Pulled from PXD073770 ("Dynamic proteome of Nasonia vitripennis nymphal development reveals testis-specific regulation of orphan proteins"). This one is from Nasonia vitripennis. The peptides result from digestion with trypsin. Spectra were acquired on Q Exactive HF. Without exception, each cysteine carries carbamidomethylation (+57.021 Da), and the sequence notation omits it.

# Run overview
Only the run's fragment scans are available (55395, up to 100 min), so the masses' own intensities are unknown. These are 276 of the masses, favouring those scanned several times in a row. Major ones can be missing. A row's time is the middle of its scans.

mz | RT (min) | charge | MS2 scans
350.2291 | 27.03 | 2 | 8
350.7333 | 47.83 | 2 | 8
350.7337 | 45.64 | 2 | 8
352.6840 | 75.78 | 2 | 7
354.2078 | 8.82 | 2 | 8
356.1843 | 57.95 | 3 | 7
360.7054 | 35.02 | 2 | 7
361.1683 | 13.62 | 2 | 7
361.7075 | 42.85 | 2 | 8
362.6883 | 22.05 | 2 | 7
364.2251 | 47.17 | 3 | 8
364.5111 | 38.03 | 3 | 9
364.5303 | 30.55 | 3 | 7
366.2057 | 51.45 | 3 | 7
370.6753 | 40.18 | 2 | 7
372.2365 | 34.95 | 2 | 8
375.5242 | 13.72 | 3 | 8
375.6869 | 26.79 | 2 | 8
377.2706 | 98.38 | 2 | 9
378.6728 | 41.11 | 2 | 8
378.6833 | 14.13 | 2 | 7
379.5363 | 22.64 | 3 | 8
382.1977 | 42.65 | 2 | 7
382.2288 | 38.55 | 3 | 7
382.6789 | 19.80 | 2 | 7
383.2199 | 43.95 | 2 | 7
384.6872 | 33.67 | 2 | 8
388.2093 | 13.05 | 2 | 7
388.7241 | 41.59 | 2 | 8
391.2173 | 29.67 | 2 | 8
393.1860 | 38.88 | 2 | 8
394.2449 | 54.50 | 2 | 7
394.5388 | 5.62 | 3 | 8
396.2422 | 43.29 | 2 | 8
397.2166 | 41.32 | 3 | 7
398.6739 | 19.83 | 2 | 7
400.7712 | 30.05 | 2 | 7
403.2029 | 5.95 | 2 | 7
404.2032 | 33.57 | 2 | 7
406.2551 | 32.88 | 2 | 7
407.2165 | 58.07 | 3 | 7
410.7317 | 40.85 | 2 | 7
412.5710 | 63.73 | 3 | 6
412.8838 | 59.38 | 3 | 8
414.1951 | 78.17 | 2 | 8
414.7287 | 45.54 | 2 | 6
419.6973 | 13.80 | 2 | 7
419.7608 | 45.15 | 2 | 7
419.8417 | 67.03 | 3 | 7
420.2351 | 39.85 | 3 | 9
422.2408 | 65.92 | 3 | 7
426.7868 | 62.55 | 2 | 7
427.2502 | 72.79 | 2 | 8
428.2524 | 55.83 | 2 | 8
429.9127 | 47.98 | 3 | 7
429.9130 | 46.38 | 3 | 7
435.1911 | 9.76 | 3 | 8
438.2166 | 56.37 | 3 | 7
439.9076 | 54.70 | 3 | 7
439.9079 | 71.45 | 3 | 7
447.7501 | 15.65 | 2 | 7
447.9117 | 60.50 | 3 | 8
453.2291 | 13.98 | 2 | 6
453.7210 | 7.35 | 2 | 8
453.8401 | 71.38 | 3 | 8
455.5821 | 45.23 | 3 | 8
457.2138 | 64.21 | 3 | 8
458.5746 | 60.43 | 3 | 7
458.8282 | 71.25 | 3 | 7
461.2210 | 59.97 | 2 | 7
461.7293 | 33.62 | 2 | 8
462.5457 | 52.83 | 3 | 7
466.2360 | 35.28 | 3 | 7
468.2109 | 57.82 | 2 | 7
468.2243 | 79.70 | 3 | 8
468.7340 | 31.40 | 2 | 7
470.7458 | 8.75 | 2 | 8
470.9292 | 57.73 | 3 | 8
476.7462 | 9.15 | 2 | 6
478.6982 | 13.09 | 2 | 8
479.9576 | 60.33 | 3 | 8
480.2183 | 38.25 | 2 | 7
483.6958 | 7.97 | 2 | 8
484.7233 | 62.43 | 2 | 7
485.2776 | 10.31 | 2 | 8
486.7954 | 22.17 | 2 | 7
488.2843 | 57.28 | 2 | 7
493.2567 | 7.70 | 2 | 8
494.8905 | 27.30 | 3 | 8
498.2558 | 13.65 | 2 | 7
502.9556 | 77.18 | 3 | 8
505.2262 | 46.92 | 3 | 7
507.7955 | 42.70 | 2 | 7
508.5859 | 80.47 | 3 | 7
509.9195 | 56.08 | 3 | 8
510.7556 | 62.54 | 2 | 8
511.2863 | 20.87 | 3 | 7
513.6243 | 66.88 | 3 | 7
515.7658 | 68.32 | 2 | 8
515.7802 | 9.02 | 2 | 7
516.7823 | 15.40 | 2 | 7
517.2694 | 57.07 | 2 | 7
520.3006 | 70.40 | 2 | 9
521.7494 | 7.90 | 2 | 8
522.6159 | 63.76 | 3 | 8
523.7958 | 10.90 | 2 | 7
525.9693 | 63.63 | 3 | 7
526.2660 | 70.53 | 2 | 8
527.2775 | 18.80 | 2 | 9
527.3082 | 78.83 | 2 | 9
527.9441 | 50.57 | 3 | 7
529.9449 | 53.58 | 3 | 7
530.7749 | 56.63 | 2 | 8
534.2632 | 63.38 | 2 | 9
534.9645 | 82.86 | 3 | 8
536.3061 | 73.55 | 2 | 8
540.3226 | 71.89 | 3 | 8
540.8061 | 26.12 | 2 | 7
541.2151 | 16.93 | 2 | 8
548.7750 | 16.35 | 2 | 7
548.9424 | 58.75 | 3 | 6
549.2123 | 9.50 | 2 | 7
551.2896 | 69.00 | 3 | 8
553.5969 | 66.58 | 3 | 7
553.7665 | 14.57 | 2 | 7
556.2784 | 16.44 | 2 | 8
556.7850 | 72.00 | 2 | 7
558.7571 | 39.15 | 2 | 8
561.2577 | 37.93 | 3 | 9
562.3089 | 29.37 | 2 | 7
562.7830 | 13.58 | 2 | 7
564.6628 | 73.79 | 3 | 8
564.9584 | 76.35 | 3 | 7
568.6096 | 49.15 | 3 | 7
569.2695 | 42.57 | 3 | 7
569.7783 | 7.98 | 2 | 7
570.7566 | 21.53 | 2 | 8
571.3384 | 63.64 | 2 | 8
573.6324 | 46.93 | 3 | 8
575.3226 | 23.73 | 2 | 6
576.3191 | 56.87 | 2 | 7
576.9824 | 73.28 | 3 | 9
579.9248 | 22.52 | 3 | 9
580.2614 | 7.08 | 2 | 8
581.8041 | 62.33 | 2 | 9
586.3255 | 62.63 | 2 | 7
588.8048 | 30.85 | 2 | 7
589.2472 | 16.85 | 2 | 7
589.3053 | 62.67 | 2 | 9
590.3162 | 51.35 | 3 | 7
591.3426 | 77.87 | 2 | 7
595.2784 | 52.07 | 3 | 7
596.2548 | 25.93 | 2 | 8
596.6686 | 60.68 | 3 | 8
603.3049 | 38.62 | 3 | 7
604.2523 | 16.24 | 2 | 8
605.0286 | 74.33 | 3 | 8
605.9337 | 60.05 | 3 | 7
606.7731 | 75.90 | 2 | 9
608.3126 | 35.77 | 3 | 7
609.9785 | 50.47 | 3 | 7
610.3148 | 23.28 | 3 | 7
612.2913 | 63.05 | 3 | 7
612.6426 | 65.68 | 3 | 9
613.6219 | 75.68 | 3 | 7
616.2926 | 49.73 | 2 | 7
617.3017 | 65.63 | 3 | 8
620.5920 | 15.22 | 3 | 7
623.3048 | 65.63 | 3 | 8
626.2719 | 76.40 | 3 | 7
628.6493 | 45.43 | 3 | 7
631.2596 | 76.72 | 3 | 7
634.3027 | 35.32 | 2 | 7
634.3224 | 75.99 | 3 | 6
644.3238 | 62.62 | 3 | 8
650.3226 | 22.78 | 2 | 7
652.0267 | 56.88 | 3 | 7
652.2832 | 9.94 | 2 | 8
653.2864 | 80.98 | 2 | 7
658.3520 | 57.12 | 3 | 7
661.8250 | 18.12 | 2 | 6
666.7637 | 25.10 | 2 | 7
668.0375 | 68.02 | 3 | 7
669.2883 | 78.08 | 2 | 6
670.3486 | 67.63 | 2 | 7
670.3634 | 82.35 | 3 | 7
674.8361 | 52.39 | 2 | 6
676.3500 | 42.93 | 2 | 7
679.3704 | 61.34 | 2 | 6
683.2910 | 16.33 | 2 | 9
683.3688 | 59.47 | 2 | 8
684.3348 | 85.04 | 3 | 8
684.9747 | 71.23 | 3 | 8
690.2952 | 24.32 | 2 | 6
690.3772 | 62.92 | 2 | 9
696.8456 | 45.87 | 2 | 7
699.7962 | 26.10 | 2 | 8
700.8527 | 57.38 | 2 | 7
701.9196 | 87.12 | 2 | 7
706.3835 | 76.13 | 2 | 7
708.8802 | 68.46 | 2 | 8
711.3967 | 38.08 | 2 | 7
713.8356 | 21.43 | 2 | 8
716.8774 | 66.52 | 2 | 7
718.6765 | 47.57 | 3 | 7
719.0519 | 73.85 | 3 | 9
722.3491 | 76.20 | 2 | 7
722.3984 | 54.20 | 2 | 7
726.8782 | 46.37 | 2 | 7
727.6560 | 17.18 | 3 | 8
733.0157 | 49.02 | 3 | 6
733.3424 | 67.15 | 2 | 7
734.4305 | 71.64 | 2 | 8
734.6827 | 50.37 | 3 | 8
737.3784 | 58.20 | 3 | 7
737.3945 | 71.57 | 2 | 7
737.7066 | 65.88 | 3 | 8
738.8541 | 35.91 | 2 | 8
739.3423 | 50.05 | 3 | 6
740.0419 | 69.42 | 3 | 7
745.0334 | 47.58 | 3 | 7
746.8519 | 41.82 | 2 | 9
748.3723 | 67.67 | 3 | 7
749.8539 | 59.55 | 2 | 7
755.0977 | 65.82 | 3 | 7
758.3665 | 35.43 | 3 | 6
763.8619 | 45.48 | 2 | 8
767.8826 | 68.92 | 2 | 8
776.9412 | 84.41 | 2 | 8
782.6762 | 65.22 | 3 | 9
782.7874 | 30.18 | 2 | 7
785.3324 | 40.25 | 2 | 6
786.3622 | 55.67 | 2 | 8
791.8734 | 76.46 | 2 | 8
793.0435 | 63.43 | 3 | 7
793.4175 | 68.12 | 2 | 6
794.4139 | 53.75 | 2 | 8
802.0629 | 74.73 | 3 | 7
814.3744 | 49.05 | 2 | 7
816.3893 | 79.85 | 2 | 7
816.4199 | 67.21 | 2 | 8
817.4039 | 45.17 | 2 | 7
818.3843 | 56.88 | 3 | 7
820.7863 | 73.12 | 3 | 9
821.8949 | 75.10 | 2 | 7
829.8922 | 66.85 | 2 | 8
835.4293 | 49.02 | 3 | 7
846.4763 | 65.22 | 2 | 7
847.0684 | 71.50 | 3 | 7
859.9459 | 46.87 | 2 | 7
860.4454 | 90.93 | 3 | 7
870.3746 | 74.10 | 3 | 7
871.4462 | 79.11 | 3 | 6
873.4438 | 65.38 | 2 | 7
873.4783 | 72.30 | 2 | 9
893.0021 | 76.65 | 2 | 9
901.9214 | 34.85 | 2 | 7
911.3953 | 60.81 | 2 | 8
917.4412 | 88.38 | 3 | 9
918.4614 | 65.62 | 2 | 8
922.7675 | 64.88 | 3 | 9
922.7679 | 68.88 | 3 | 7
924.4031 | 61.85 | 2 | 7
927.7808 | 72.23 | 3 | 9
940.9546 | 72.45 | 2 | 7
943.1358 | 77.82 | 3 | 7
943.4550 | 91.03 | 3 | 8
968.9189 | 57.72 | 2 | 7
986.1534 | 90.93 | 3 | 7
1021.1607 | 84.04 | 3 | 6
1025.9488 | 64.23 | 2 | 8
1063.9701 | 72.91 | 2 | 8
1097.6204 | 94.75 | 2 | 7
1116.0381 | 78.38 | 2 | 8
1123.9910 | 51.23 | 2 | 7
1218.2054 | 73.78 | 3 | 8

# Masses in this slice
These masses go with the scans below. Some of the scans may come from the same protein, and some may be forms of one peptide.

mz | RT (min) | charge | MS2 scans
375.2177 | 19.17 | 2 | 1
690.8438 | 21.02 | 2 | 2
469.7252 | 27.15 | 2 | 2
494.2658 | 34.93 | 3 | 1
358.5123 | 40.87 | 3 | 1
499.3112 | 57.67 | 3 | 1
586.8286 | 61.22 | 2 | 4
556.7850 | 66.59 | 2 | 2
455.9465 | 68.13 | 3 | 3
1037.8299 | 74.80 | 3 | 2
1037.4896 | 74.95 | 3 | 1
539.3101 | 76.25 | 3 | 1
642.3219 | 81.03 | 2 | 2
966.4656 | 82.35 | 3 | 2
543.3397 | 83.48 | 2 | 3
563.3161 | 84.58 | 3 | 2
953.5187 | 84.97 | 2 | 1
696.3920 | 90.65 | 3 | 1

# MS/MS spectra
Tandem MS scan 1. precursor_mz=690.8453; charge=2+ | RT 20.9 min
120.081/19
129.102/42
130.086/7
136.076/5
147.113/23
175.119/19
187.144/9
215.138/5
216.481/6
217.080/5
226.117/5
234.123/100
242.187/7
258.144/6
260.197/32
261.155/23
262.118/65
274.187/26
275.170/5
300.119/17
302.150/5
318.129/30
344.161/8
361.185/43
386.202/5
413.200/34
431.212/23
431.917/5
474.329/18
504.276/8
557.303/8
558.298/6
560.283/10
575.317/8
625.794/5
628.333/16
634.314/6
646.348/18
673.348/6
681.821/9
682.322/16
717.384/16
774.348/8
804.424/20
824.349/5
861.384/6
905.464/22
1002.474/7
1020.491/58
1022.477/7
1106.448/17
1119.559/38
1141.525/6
Possible sequences: {"NFVDTSAAAKDNK": "90%"}
Interpreted peaks: 234.123 a2; 262.118 b2; 1020.491 y10; 361.185 b3; 129.102 y1-H2O; 1119.559 y11; 261.155 y2; 147.113 y1; 905.464 y9; 804.424 y8; 120.081 immonium F; 646.348 y6; 682.322 precursor-NH3++; 717.384 y7; 628.333 y6-H2O; 560.283 y11++; 575.317 y5; 557.303 y5-H2O; 344.161 b3-NH3; 504.276 y4; 130.086 y1-NH3; 1002.474 y10-H2O; 217.080 int(DT); 386.202 int(AAKD)

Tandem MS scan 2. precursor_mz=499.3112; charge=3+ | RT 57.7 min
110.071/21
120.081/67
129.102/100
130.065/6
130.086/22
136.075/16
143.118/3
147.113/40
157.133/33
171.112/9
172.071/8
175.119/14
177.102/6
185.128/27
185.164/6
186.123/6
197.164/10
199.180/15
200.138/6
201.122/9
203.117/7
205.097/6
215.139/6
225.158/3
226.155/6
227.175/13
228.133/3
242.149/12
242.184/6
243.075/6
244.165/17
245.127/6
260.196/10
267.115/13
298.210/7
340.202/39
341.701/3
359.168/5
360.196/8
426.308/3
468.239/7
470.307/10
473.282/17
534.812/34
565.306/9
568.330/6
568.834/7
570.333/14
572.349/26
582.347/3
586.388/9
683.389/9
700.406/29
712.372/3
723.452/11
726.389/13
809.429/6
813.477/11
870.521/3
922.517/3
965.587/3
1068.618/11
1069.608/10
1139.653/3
Possible sequences: {"KLIAPTFHLNVLK with an M+2 precursor": "90%", "KIIAPTFHLNVLK with an M+2 precursor": "5%"}
Interpreted peaks for the leading candidate: 129.102 y1-H2O; 120.081 immonium F; 147.113 y1; 534.812 y9++; 130.086 y1-NH3; 110.071 immonium H; 570.333 y10++; 1068.618 y9; 723.452 y6; 260.196 y2; 586.388 y5; 298.210 int(LIA); 568.834 b10++ isotope; 242.184 b2; 568.330 b10++; 870.521 y7; 225.158 b2-NH3; 1139.653 y10; 426.308 b4

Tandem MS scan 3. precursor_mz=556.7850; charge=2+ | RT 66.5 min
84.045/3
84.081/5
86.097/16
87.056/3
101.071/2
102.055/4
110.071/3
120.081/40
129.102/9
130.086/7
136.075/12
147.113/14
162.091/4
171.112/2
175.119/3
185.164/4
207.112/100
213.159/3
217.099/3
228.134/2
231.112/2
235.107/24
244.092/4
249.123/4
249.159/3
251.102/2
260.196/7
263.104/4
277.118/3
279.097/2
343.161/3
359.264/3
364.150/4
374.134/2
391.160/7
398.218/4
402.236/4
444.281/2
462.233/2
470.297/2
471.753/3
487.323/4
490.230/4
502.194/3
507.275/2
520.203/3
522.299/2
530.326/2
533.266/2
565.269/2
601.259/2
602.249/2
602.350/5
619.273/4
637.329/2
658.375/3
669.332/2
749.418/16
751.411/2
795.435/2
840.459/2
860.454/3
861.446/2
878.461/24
Possible sequences: {"SFEFDQVIK": "99%"}
Interpreted peaks: 207.112 a2; 120.081 immonium F; 878.461 y7; 235.107 b2; 749.418 y6; 86.097 immonium L/I; 147.113 y1; 129.102 y1-H2O; 130.086 y1-NH3; 260.196 y2; 391.160 int(FDQ); 602.350 y5; 84.081 immonium K-NH3; 490.230 int(FDQV); 102.055 immonium E; 249.123 int(FE-CO); 244.092 int(DQ); 487.323 y4; 185.164 int(VI-CO); 263.104 int(FD); 364.150 b3; 860.454 y7-H2O; 359.264 y3; 213.159 int(VI); 343.161 int(DQV); 217.099 b2-H2O; 520.203 int(EFDQ); 277.118 int(FE); 84.045 immonium E-H2O; 101.071 immonium Q; 470.297 y4-NH3; 228.134 int(QV)

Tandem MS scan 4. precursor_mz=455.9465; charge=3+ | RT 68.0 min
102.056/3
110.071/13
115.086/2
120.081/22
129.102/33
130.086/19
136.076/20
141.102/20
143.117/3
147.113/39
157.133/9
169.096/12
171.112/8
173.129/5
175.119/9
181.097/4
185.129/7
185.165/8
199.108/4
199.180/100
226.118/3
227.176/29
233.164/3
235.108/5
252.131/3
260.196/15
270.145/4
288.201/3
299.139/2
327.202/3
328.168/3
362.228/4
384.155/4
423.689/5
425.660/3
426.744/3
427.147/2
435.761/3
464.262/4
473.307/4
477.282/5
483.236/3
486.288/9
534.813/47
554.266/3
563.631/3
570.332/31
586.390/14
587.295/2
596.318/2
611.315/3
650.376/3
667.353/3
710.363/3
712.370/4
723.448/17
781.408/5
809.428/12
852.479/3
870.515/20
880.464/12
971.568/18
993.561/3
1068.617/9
Possible sequences: {"LIAPTFHLNVLK": "65%", "IIAPTFHLNVLK": "30%"}
Interpreted peaks for the leading candidate: 199.180 a2; 534.813 y9++; 147.113 y1; 129.102 y1-H2O; 570.332 y10++; 227.176 b2; 120.081 immonium F; 141.102 int(AP-CO); 870.515 y7; 130.086 y1-NH3; 971.568 y8; 723.448 y6; 260.196 y2; 586.390 y5; 110.071 immonium H; 169.096 int(AP); 486.288 y8++; 157.133 int(IA-CO); 1068.617 y9; 171.112 int(PT-CO); 185.129 int(IA); 477.282 y8-H2O++; 473.307 y4; 199.108 int(PT); 362.228 y6++; 464.262 int(HLNV); 270.145 int(APT); 181.097 int(PT-H2O); 435.761 y7++; 710.363 int(PTFHLN); 327.202 int(LNV); 483.236 int(PTFH); 596.318 int(PTFHL)

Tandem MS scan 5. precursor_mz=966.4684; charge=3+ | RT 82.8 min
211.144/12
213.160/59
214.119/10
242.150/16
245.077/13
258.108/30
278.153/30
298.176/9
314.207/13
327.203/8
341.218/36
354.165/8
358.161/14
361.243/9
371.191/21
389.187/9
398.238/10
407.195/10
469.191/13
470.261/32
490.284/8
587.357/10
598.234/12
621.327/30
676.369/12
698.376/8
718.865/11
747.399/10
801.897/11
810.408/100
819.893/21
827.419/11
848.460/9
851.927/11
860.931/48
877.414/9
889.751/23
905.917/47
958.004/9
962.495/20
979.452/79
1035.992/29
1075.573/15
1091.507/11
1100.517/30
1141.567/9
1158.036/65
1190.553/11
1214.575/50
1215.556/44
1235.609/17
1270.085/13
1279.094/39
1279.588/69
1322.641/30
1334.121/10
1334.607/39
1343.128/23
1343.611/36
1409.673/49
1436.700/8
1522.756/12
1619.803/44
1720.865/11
Possible sequences: {"VIQELDEIFGDSDRPATFQDTLEMK": "99%"}
Interpreted peaks: 979.452 y17++; 1279.588 y22++ isotope; 1158.036 y20++; 213.160 b2; 1214.575 y21++; 905.917 y16++; 1334.607 y23-NH3++; 1279.094 y22++; 341.218 b3; 470.261 b4; 258.108 int(QE); 1100.517 y19++; 621.327 y5; 278.153 y2; 1035.992 y18++; 1343.128 y23++; 371.191 int(IQE); 819.893 y14++; 242.150 int(IQ); 358.161 int(ELD); 245.077 int(DE); 1270.085 y22-H2O++; 1091.507 y19-H2O++; 718.865 y12++; 827.419 b7; 407.195 y3; 1334.121 y23-H2O++; 877.414 y15++; 389.187 y3-H2O; 698.376 b6

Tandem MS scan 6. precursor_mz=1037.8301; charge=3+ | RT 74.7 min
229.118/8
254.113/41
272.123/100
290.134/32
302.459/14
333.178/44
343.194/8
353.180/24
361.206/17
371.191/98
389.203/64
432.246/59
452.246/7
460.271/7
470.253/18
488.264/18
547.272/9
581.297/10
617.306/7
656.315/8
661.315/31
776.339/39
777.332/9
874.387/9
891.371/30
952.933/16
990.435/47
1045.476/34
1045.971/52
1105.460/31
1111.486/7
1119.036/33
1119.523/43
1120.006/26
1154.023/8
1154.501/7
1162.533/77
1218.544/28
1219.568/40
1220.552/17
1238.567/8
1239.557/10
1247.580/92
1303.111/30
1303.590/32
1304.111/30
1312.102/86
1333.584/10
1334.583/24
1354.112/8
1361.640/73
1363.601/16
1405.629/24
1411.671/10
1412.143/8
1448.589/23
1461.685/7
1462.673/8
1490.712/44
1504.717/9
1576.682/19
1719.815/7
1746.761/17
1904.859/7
Possible sequences: {"STTVVEGLSFGQSAGLKDDLDVDDNDVGEK with an M+1 precursor": "99%"}
Interpreted peaks: 272.123 b3-H2O; 371.191 b4-H2O; 1247.580 y24++; 1312.102 y25++; 1162.533 y22++; 1361.640 y26++; 389.203 b4; 432.246 y4; 1045.971 y20++ isotope; 990.435 y9; 333.178 y3; 776.339 y7; 1045.476 y20++; 1119.036 y21++; 1303.590 y25-NH3++; 290.134 b3; 661.315 y6; 1105.460 y10; 1303.111 y25-H2O++; 891.371 y8; 1218.544 y11; 1334.583 y12 isotope; 1448.589 y13; 1576.682 y14; 470.253 b5-H2O; 488.264 b5; 361.206 a4; 952.933 y18++; 1333.584 y12; 547.272 y5; 656.315 b7-H2O; 1238.567 y24-H2O++; 229.118 int(VE); 1154.023 y22-NH3++; 1461.685 y28++; 617.306 b6; 1904.859 y18

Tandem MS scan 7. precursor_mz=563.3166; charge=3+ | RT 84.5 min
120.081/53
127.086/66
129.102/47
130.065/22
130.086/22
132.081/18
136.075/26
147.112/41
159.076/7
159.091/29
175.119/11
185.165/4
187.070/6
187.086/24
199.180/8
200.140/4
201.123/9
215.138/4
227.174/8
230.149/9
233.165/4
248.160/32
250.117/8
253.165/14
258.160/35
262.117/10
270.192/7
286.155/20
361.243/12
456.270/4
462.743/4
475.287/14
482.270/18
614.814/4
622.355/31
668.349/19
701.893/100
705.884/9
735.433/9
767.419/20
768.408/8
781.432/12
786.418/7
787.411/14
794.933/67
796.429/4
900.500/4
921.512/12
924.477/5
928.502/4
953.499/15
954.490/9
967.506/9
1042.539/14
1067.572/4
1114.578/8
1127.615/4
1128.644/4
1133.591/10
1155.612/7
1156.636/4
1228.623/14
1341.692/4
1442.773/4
Possible sequences: {"VWLRPDWLFNLTK": "99%"}
Interpreted peaks: 701.893 y11++; 794.933 y12++; 120.081 immonium F; 129.102 y1-H2O; 147.112 y1; 258.160 a2; 248.160 y2; 622.355 y5; 159.091 immonium W; 130.086 y1-NH3; 286.155 b2; 767.419 b6; 482.270 int(LRPD); 953.499 b7; 475.287 y4; 921.512 y7; 361.243 y3; 262.117 int(FN); 1133.591 y9; 735.433 y6; 230.149 y2-H2O; 270.192 int(LR); 786.418 y12-NH3++; 215.138 int(LT); 456.270 int(WLR)

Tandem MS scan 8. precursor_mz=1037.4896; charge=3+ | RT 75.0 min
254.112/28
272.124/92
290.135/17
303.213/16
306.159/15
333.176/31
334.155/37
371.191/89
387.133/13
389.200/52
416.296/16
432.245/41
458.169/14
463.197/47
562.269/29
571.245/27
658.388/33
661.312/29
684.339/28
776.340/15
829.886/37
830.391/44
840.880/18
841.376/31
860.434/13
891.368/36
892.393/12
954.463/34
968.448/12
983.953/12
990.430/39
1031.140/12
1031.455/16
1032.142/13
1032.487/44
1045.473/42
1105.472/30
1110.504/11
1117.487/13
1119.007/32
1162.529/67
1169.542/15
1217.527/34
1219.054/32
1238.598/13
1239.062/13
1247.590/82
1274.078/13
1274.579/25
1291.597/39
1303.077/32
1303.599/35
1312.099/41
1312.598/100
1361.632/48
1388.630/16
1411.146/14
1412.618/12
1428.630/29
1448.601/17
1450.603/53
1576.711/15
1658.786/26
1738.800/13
Possible sequences: {"STTVVEGLSFGQSAGLKDDLDVDDNDVGEK": "99%"}
Interpreted peaks: 1312.598 y25++ isotope; 272.124 b3-H2O; 371.191 b4-H2O; 1247.590 y24++; 1162.529 y22++; 389.200 b4; 1361.632 y26++; 1045.473 y20++; 1312.099 y25++; 432.245 y4; 990.430 y9; 891.368 y8; 1303.599 y25-NH3++; 1303.077 y25-H2O++; 1119.007 y21++; 1219.054 y23++; 333.176 y3; 1105.472 y10; 661.312 y6; 1274.579 b25-NH3++ isotope; 1448.601 y13; 290.135 b3; 1576.711 y14; 776.340 y7; 1411.146 y27++; 1274.078 b25-NH3++; 1238.598 y24-H2O++; 1239.062 y24-NH3++; 1110.504 y21-NH3++

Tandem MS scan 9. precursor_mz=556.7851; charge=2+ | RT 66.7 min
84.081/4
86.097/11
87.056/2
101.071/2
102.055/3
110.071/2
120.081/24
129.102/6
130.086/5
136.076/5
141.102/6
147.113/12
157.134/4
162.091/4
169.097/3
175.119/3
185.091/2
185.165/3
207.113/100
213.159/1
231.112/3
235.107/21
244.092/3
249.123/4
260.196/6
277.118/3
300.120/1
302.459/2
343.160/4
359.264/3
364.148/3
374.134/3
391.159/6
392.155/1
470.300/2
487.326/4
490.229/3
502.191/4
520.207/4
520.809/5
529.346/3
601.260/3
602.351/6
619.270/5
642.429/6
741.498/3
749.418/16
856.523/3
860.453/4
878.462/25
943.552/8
Same precursor as scan 3 and at about the same time. Shared peaks include scan 3's b3, y1, y2, y3, y4, y5, y6 and y7.
Possible sequences: {"SFEFDQVIK": "99%"}
Interpreted peaks: 207.113 a2; 878.462 y7; 120.081 immonium F; 235.107 b2; 749.418 y6; 147.113 y1; 86.097 immonium L/I; 260.196 y2; 391.159 int(FDQ); 602.351 y5; 129.102 y1-H2O; 130.086 y1-NH3; 487.326 y4; 84.081 immonium K-NH3; 520.207 int(EFDQ); 860.453 y7-H2O; 249.123 int(FE-CO); 343.160 int(DQV); 277.118 int(FE); 364.148 b3; 359.264 y3; 490.229 int(FDQV); 244.092 int(DQ); 185.165 int(VI-CO); 102.055 immonium E; 101.071 immonium Q; 470.300 y4-NH3; 213.159 int(VI)
Apparently also in the isolation window: APSDVIQILR, 2+, precursor 556.33. Ions: 169.097 b2; 175.119 y1; 529.346 y4; 642.429 y5; 741.498 y6; 856.523 y7; 943.552 y8

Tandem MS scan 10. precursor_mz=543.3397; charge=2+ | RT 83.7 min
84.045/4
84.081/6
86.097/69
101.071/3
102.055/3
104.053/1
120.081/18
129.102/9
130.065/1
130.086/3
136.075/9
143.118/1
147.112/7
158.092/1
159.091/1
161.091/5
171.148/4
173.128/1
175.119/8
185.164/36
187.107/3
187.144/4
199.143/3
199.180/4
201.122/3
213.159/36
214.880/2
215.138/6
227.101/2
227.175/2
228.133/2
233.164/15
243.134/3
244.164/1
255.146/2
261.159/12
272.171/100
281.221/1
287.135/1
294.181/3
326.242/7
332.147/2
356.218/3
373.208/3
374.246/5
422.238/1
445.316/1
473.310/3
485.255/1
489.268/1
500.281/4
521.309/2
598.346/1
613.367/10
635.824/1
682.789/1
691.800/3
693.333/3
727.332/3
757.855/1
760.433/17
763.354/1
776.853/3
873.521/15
Possible sequences: {"LVIFLIDPR": "99%"}
Interpreted peaks: 272.171 y2; 86.097 immonium L/I; 213.159 b2; 185.164 a2; 120.081 immonium F; 760.433 y6; 233.164 int(IF-CO); 873.521 y7; 261.159 int(IF); 613.367 y5; 175.119 y1; 326.242 b3; 500.281 y4; 199.180 int(LI-CO); 473.310 b4; 227.175 int(LI); 255.146 y2-NH3; 489.268 int(FLID); 445.316 a4; 158.092 y1-NH3

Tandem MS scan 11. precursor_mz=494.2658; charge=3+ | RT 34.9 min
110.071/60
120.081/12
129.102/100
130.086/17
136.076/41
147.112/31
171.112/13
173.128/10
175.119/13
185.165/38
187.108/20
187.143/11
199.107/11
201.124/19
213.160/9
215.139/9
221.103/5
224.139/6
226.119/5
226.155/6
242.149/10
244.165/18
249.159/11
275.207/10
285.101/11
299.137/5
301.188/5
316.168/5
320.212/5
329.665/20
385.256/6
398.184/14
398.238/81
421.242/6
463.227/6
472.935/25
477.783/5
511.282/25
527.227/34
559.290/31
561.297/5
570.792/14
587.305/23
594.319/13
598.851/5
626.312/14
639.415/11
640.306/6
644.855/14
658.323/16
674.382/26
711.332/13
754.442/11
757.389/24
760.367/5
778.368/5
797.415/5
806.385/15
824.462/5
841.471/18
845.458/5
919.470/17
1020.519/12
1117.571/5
Possible sequences: {"HM[Oxidation]IELSDKIPGPK": "99%"}
Interpreted peaks: 129.102 y1-H2O; 398.238 y4; 110.071 immonium H; 527.227 b4; 147.112 y1; 472.935 precursor-CH4SO+++; 244.165 y2; 841.471 y8; 130.086 y1-NH3; 398.184 b3; 639.415 y6; 285.101 b2; 754.442 y7; 463.227 b4-CH4SO; 421.242 y8++; 640.306 b5; 226.155 y2-H2O; 301.188 y3; 221.103 b2-CH4SO; 778.368 b7-CH4SO; 320.212 y6++; 598.851 y11++; 477.783 y9++

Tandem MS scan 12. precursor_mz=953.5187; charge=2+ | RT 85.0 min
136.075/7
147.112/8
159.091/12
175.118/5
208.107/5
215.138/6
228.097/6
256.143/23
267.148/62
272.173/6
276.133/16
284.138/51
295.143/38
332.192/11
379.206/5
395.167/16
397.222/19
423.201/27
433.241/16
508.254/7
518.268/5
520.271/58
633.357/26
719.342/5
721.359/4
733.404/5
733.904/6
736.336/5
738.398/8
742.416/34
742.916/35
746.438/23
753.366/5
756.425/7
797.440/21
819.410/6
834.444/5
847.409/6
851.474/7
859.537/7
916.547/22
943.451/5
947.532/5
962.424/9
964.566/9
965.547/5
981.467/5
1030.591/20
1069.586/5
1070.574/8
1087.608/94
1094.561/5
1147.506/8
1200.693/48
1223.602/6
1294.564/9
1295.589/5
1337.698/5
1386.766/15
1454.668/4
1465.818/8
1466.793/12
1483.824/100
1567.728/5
Possible sequences: {"FFQPWLGNGLLISTGQK": "99%"}
Interpreted peaks: 1483.824 y14; 1087.608 y11; 267.148 a2; 520.271 y5; 284.138 int(PW); 1200.693 y12; 295.143 b2; 742.916 y14++ isotope; 742.416 y14++; 423.201 b3; 633.357 y6; 256.143 int(PW-CO); 746.438 y7; 916.547 y9; 797.440 y15-H2O++; 1030.591 y10; 397.222 int(PWL); 433.241 y4; 276.133 int(FQ); 1386.766 b12; 159.091 immonium W; 1466.793 y14-NH3; 332.192 y3; 1070.574 y11-NH3; 147.112 y1; 1465.818 y14-H2O; 819.410 b6; 733.904 y14-NH3++; 733.404 y14-H2O++
Apparently also in the isolation window: SSAFGDLFRPDNFIFGQNGASNNWAK, 3+, precursor 954.12. Ions: 518.268 y4; 719.342 y6; 847.409 y8; 1454.668 b13

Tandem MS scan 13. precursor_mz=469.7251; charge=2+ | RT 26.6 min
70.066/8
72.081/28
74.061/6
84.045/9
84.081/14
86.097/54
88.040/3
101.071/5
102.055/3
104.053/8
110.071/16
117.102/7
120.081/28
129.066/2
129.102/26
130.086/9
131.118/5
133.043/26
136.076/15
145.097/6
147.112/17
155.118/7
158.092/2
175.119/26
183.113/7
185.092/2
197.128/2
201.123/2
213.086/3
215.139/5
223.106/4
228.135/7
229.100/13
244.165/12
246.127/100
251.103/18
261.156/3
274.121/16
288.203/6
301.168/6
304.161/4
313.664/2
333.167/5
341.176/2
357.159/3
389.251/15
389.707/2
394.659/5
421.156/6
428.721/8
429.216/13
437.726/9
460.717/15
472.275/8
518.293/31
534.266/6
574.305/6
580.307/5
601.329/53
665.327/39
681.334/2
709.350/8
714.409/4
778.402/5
Possible sequences: {"CLM[Oxidation]ETLR": "99%"}
Interpreted peaks: 246.127 a2; 86.097 immonium L/I; 601.329 y5-CH4SO; 665.327 y5; 518.293 y4; 175.119 y1; 133.043 a1; 274.121 b2; 389.251 y3; 460.717 precursor-H2O++; 84.045 immonium E-H2O; 437.726 precursor-CH4SO++; 104.053 immonium M; 288.203 y2; 74.061 immonium T; 301.168 y5-CH4SO++; 421.156 b3; 215.139 int(TL); 333.167 y5++; 714.409 y6-CH4SO; 102.055 immonium E; 357.159 b3-CH4SO; 158.092 y1-NH3; 197.128 int(TL-H2O); 389.707 y6++

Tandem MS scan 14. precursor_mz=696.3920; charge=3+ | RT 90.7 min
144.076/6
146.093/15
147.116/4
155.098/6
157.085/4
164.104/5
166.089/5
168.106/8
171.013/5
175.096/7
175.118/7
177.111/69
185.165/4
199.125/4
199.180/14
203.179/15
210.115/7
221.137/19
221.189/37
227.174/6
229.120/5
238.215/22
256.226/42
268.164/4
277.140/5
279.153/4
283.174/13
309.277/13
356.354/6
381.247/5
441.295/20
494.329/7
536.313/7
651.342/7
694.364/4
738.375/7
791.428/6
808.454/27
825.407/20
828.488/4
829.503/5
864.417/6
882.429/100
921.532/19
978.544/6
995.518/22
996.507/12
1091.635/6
Possible sequences: {"GLPLLGNALELIGSSDTIFR with an M+1 precursor": "99%"}
Interpreted peaks: 882.429 y8; 995.518 y9; 825.407 y7; 536.313 y4; 738.375 y6; 175.118 y1; 494.329 b5; 651.342 y5; 864.417 y8-H2O; 1091.635 b11; 978.544 b10; 381.247 b4; 268.164 b3

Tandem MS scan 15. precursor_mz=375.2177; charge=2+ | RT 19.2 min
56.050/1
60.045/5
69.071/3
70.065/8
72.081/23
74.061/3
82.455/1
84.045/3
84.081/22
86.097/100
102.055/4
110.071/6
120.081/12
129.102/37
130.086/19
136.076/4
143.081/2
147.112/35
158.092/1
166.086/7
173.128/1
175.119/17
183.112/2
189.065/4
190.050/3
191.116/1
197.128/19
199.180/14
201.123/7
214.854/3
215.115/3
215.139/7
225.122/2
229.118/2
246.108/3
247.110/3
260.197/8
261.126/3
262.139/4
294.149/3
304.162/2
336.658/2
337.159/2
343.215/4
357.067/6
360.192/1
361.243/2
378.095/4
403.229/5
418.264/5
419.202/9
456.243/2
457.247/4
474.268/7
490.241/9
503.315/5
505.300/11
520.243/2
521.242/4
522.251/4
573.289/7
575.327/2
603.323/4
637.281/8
Possible sequences: unassigned

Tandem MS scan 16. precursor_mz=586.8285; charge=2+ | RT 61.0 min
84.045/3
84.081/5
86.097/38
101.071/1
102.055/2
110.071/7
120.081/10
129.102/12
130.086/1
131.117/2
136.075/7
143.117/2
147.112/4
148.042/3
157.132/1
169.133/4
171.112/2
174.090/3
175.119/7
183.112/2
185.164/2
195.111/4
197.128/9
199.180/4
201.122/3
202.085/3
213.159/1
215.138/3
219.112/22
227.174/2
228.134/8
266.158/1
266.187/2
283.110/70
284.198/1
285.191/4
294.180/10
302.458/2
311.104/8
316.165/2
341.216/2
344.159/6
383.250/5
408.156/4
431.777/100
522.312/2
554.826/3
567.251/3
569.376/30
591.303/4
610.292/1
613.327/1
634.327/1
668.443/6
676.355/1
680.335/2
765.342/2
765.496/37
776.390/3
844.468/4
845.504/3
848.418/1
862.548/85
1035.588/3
Possible sequences: {"M[Oxidation]YPPVPIIAR": "99%"}
Interpreted peaks: 431.777 y8++; 862.548 y8; 283.110 a2; 86.097 immonium L/I; 765.496 y7; 569.376 y5; 294.180 int(PPV); 197.128 int(PV); 311.104 b2; 136.075 immonium Y; 175.119 y1; 668.443 y6; 344.159 b3-CH4SO; 383.250 y7++; 169.133 int(PV-CO); 199.180 int(II-CO); 408.156 b3; 285.191 y5++; 195.111 int(PP); 554.826 precursor-CH4SO++; 227.174 int(II)

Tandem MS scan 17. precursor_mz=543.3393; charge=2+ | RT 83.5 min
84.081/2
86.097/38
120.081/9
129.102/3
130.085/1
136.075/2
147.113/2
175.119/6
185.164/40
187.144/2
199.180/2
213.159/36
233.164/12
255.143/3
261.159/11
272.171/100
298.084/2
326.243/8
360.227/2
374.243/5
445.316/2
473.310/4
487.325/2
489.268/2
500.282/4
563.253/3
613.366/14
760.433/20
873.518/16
Same precursor as scan 10 and at about the same time. Recurring here: that scan's b3, b4, y1, y2, y4, y5, y6 and y7.
Possible sequences: {"LVIFLIDPR": "99%"}
Interpreted peaks: 272.171 y2; 185.164 a2; 86.097 immonium L/I; 213.159 b2; 760.433 y6; 873.518 y7; 613.366 y5; 233.164 int(IF-CO); 261.159 int(IF); 120.081 immonium F; 326.243 b3; 175.119 y1; 374.243 int(IFL); 500.282 y4; 473.310 b4; 255.143 y2-NH3; 489.268 int(FLID); 360.227 int(VIF); 445.316 a4; 487.325 int(IFLI)

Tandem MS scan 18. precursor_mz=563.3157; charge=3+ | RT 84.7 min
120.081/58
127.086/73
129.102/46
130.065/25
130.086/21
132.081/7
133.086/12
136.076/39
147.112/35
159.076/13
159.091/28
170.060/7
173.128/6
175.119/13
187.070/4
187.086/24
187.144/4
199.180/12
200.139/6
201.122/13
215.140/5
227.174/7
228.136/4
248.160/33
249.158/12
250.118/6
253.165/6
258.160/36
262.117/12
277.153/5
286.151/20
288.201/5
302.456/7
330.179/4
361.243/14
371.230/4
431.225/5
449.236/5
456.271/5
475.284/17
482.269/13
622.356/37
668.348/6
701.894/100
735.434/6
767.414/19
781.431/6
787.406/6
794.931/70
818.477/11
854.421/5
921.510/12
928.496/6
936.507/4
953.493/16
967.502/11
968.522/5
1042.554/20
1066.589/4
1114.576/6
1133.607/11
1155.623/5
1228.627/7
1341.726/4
Same precursor as scan 7 and at about the same time. Shared peaks include scan 7's y3, y4, y5, y6, y7, y9, y11++ and y12++.
Possible sequences: {"VWLRPDWLFNLTK": "99%"}
Interpreted peaks: 701.894 y11++; 794.931 y12++; 120.081 immonium F; 129.102 y1-H2O; 622.356 y5; 258.160 a2; 147.112 y1; 248.160 y2; 159.091 immonium W; 130.086 y1-NH3; 286.151 b2; 767.414 b6; 475.284 y4; 953.493 b7; 361.243 y3; 482.269 int(LRPD); 262.117 int(FN); 921.510 y7; 1133.607 y9; 735.434 y6; 200.139 int(NL-CO); 456.271 int(WLR); 215.140 int(LT); 187.144 int(LT-CO); 228.136 int(NL); 1066.589 b8

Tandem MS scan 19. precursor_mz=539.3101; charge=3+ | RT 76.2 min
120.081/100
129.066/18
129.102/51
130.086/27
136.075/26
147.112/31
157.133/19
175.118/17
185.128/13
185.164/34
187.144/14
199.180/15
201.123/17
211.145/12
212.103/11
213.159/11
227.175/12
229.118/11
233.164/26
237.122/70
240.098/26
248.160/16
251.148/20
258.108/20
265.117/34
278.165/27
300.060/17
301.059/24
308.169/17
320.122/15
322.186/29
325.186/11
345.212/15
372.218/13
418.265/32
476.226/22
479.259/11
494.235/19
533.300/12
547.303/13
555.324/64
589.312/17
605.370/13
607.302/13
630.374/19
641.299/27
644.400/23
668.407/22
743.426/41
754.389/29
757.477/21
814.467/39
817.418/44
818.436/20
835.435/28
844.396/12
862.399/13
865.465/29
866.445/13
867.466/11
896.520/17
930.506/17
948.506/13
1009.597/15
Possible sequences: {"EQVHLLDIIHGLTK": "99%"}
Interpreted peaks: 555.324 y5; 129.102 y1-H2O; 817.418 b7-H2O; 418.265 y4; 147.112 y1; 835.435 b7; 130.086 y1-NH3; 278.165 y5++; 240.098 b2-H2O; 476.226 b4-H2O; 668.407 y6; 258.108 b2; 630.374 y11++; 494.235 b4; 896.520 y8; 308.169 int(IHG); 589.312 b5-H2O; 930.506 b8-H2O; 201.123 y4-NH3++; 248.160 y2; 1009.597 y9; 948.506 b8; 533.300 precursor-H2O+++; 479.259 int(HLLD)

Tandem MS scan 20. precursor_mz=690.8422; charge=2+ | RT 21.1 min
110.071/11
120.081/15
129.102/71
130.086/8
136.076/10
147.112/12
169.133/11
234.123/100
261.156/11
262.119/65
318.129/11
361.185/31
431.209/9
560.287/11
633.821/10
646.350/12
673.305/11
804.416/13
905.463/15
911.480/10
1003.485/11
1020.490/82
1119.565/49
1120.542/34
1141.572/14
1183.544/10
Same precursor as scan 1 and at about the same time. Shared peaks include scan 1's y1, y2, y6, y8, y9, y10, y11 and y11++.
Possible sequences: {"NFVDTSAAAKDNK": "99%"}
Interpreted peaks: 234.123 a2; 1020.490 y10; 129.102 y1-H2O; 262.119 b2; 1119.565 y11; 1120.542 b11; 361.185 b3; 120.081 immonium F; 905.463 y9; 804.416 y8; 147.112 y1; 646.350 y6; 261.156 y2; 560.287 y11++; 1003.485 y10-NH3; 633.821 y12++; 130.086 y1-NH3

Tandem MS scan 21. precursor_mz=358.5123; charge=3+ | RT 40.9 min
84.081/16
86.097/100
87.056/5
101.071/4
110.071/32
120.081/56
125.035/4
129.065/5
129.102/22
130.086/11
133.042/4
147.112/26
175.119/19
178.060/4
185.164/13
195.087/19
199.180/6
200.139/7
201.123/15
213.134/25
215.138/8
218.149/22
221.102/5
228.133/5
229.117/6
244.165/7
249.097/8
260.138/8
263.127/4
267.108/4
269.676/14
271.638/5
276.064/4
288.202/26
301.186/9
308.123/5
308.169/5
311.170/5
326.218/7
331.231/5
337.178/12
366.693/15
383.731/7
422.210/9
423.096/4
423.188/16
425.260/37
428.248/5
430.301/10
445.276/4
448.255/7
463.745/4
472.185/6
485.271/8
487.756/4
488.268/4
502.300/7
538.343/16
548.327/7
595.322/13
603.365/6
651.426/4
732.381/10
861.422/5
Possible sequences: {"M[Oxidation]CDILHLR": "99%"}
Interpreted peaks: 86.097 immonium L/I; 425.260 y3; 110.071 immonium H; 288.202 y2; 213.134 y3++; 175.119 y1; 538.343 y4; 269.676 y4++; 337.178 precursor-CH4SO+++; 326.218 y5++; 383.731 y6++; 472.185 b4-CH4SO; 423.096 b3; 463.745 y7++; 133.042 immonium C(cam); 651.426 y5
Apparently also in the isolation window: GHLDFGNLAK, 3+, precursor 357.86. Ions: 147.112 y1; 195.087 b2; 218.149 y2; 308.169 b3; 331.231 y3; 445.276 y4; 502.300 y5

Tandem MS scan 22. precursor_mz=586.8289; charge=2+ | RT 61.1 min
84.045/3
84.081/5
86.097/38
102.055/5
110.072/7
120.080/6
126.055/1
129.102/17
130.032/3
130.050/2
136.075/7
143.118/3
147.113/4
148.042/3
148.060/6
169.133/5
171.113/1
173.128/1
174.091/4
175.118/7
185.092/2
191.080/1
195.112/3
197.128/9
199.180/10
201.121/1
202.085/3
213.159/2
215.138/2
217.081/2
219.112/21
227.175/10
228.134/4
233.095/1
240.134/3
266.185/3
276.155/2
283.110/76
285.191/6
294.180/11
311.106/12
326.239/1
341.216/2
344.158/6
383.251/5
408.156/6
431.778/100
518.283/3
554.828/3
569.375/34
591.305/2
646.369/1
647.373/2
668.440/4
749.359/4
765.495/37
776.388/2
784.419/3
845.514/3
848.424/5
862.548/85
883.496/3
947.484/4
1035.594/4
The same precursor as scan 16 and at about the same time. Recurring here: that scan's y1, y5, y5++, y6, y7, y7++, y8 and y8++.
Possible sequences: {"M[Oxidation]YPPVPIIAR": "99%"}
Interpreted peaks: 431.778 y8++; 862.548 y8; 283.110 a2; 86.097 immonium L/I; 765.495 y7; 569.375 y5; 311.106 b2; 294.180 int(PPV); 199.180 int(II-CO); 227.175 int(II); 197.128 int(PV); 136.075 immonium Y; 175.118 y1; 285.191 y5++; 344.158 b3-CH4SO; 408.156 b3; 169.133 int(PV-CO); 383.251 y7++; 668.440 y6; 554.828 precursor-CH4SO++; 195.112 int(PP); 845.514 y8-NH3

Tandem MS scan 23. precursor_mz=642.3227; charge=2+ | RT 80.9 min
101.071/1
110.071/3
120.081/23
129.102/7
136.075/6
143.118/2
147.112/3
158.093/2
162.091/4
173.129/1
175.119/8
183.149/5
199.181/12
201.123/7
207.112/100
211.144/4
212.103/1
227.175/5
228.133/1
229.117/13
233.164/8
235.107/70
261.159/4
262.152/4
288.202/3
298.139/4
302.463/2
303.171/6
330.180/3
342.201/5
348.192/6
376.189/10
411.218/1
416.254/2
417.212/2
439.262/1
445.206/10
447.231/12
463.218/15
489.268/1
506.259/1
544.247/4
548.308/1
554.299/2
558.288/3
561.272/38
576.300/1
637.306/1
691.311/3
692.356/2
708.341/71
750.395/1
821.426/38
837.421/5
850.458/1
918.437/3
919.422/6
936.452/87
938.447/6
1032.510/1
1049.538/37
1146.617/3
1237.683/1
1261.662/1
Possible sequences: {"SFIDLFNANSR": "99%"}
Interpreted peaks: 207.112 a2; 936.452 y8; 708.341 y6; 235.107 b2; 561.272 y5; 821.426 y7; 1049.538 y9; 120.081 immonium F; 463.218 b4; 229.117 int(ID); 447.231 y4; 445.206 b4-H2O; 376.189 y3; 233.164 int(FI-CO); 175.119 y1; 201.123 int(ID-CO); 919.422 y8-NH3; 348.192 b3; 837.421 b7; 342.201 int(IDL); 262.152 y2; 544.247 y5-NH3; 261.159 int(FI); 918.437 y8-H2O; 691.311 y6-NH3; 330.180 b3-H2O; 558.288 b5-H2O; 158.093 y1-NH3; 548.308 a5; 411.218 y7++; 1032.510 y9-NH3; 576.300 b5; 489.268 int(FIDL)

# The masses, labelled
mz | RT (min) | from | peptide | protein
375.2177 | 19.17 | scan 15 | unknown | -
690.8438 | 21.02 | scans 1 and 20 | NFVDTSAAAKDNK | Cytochrome P450 (A0A7M6UVW5)
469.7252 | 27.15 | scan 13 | CLM[Oxidation]ETLR | Cytochrome P450 (A0A7M6UVW5)
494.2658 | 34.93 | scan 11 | HM[Oxidation]IELSDKIPGPK | Cytochrome P450 (A0A7M6UVW5)
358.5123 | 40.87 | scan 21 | M[Oxidation]CDILHLR | Cytochrome P450 (A0A7M6UVW5)
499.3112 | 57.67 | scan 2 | KLIAPTFHLNVLK with an M+2 precursor | Cytochrome P450 (A0A7M6UVW5)
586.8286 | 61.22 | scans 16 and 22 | M[Oxidation]YPPVPIIAR | Cytochrome P450 (A0A7M6UVW5)
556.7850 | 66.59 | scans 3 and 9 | SFEFDQVIK | Cytochrome P450 (A0A7M6UVW5)
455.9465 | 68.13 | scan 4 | LIAPTFHLNVLK (I or L uncertain) | Cytochrome P450 (A0A7M6UVW5)
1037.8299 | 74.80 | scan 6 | STTVVEGLSFGQSAGLKDDLDVDDNDVGEK with an M+1 precursor | Cytochrome P450 (A0A7M6UVW5)
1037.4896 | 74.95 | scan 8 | STTVVEGLSFGQSAGLKDDLDVDDNDVGEK | Cytochrome P450 (A0A7M6UVW5)
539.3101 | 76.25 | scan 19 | EQVHLLDIIHGLTK | Cytochrome P450 (A0A7M6UVW5)
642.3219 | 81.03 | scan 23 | SFIDLFNANSR | Cytochrome P450 (A0A7M6UVW5)
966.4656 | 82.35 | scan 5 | VIQELDEIFGDSDRPATFQDTLEMK | Cytochrome P450 (A0A7M6UVW5)
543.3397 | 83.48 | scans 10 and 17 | LVIFLIDPR | Cytochrome P450 (A0A7M6UVW5)
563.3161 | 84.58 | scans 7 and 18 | VWLRPDWLFNLTK | Cytochrome P450 (A0A7M6UVW5)
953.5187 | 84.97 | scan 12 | FFQPWLGNGLLISTGQK | Cytochrome P450 (A0A7M6UVW5)
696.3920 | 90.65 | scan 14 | GLPLLGNALELIGSSDTIFR with an M+1 precursor | Cytochrome P450 (A0A7M6UVW5)

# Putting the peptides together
- Scans 1, 2, 3, 4, 5, 6, 7, 8, 9, 10, 11, 12, 13, 14, 16, 17, 18, 19, 20, 21, 22 and 23: 16 peptides of Cytochrome P450 (100120501, A0A7M6UVW5). These scans cover residues 48-80, 86-94, 101-109, 129-145, 151-174, 228-235, 239-251, 255-268, 284-326, 386-410 and 415-431 of its 561 residues.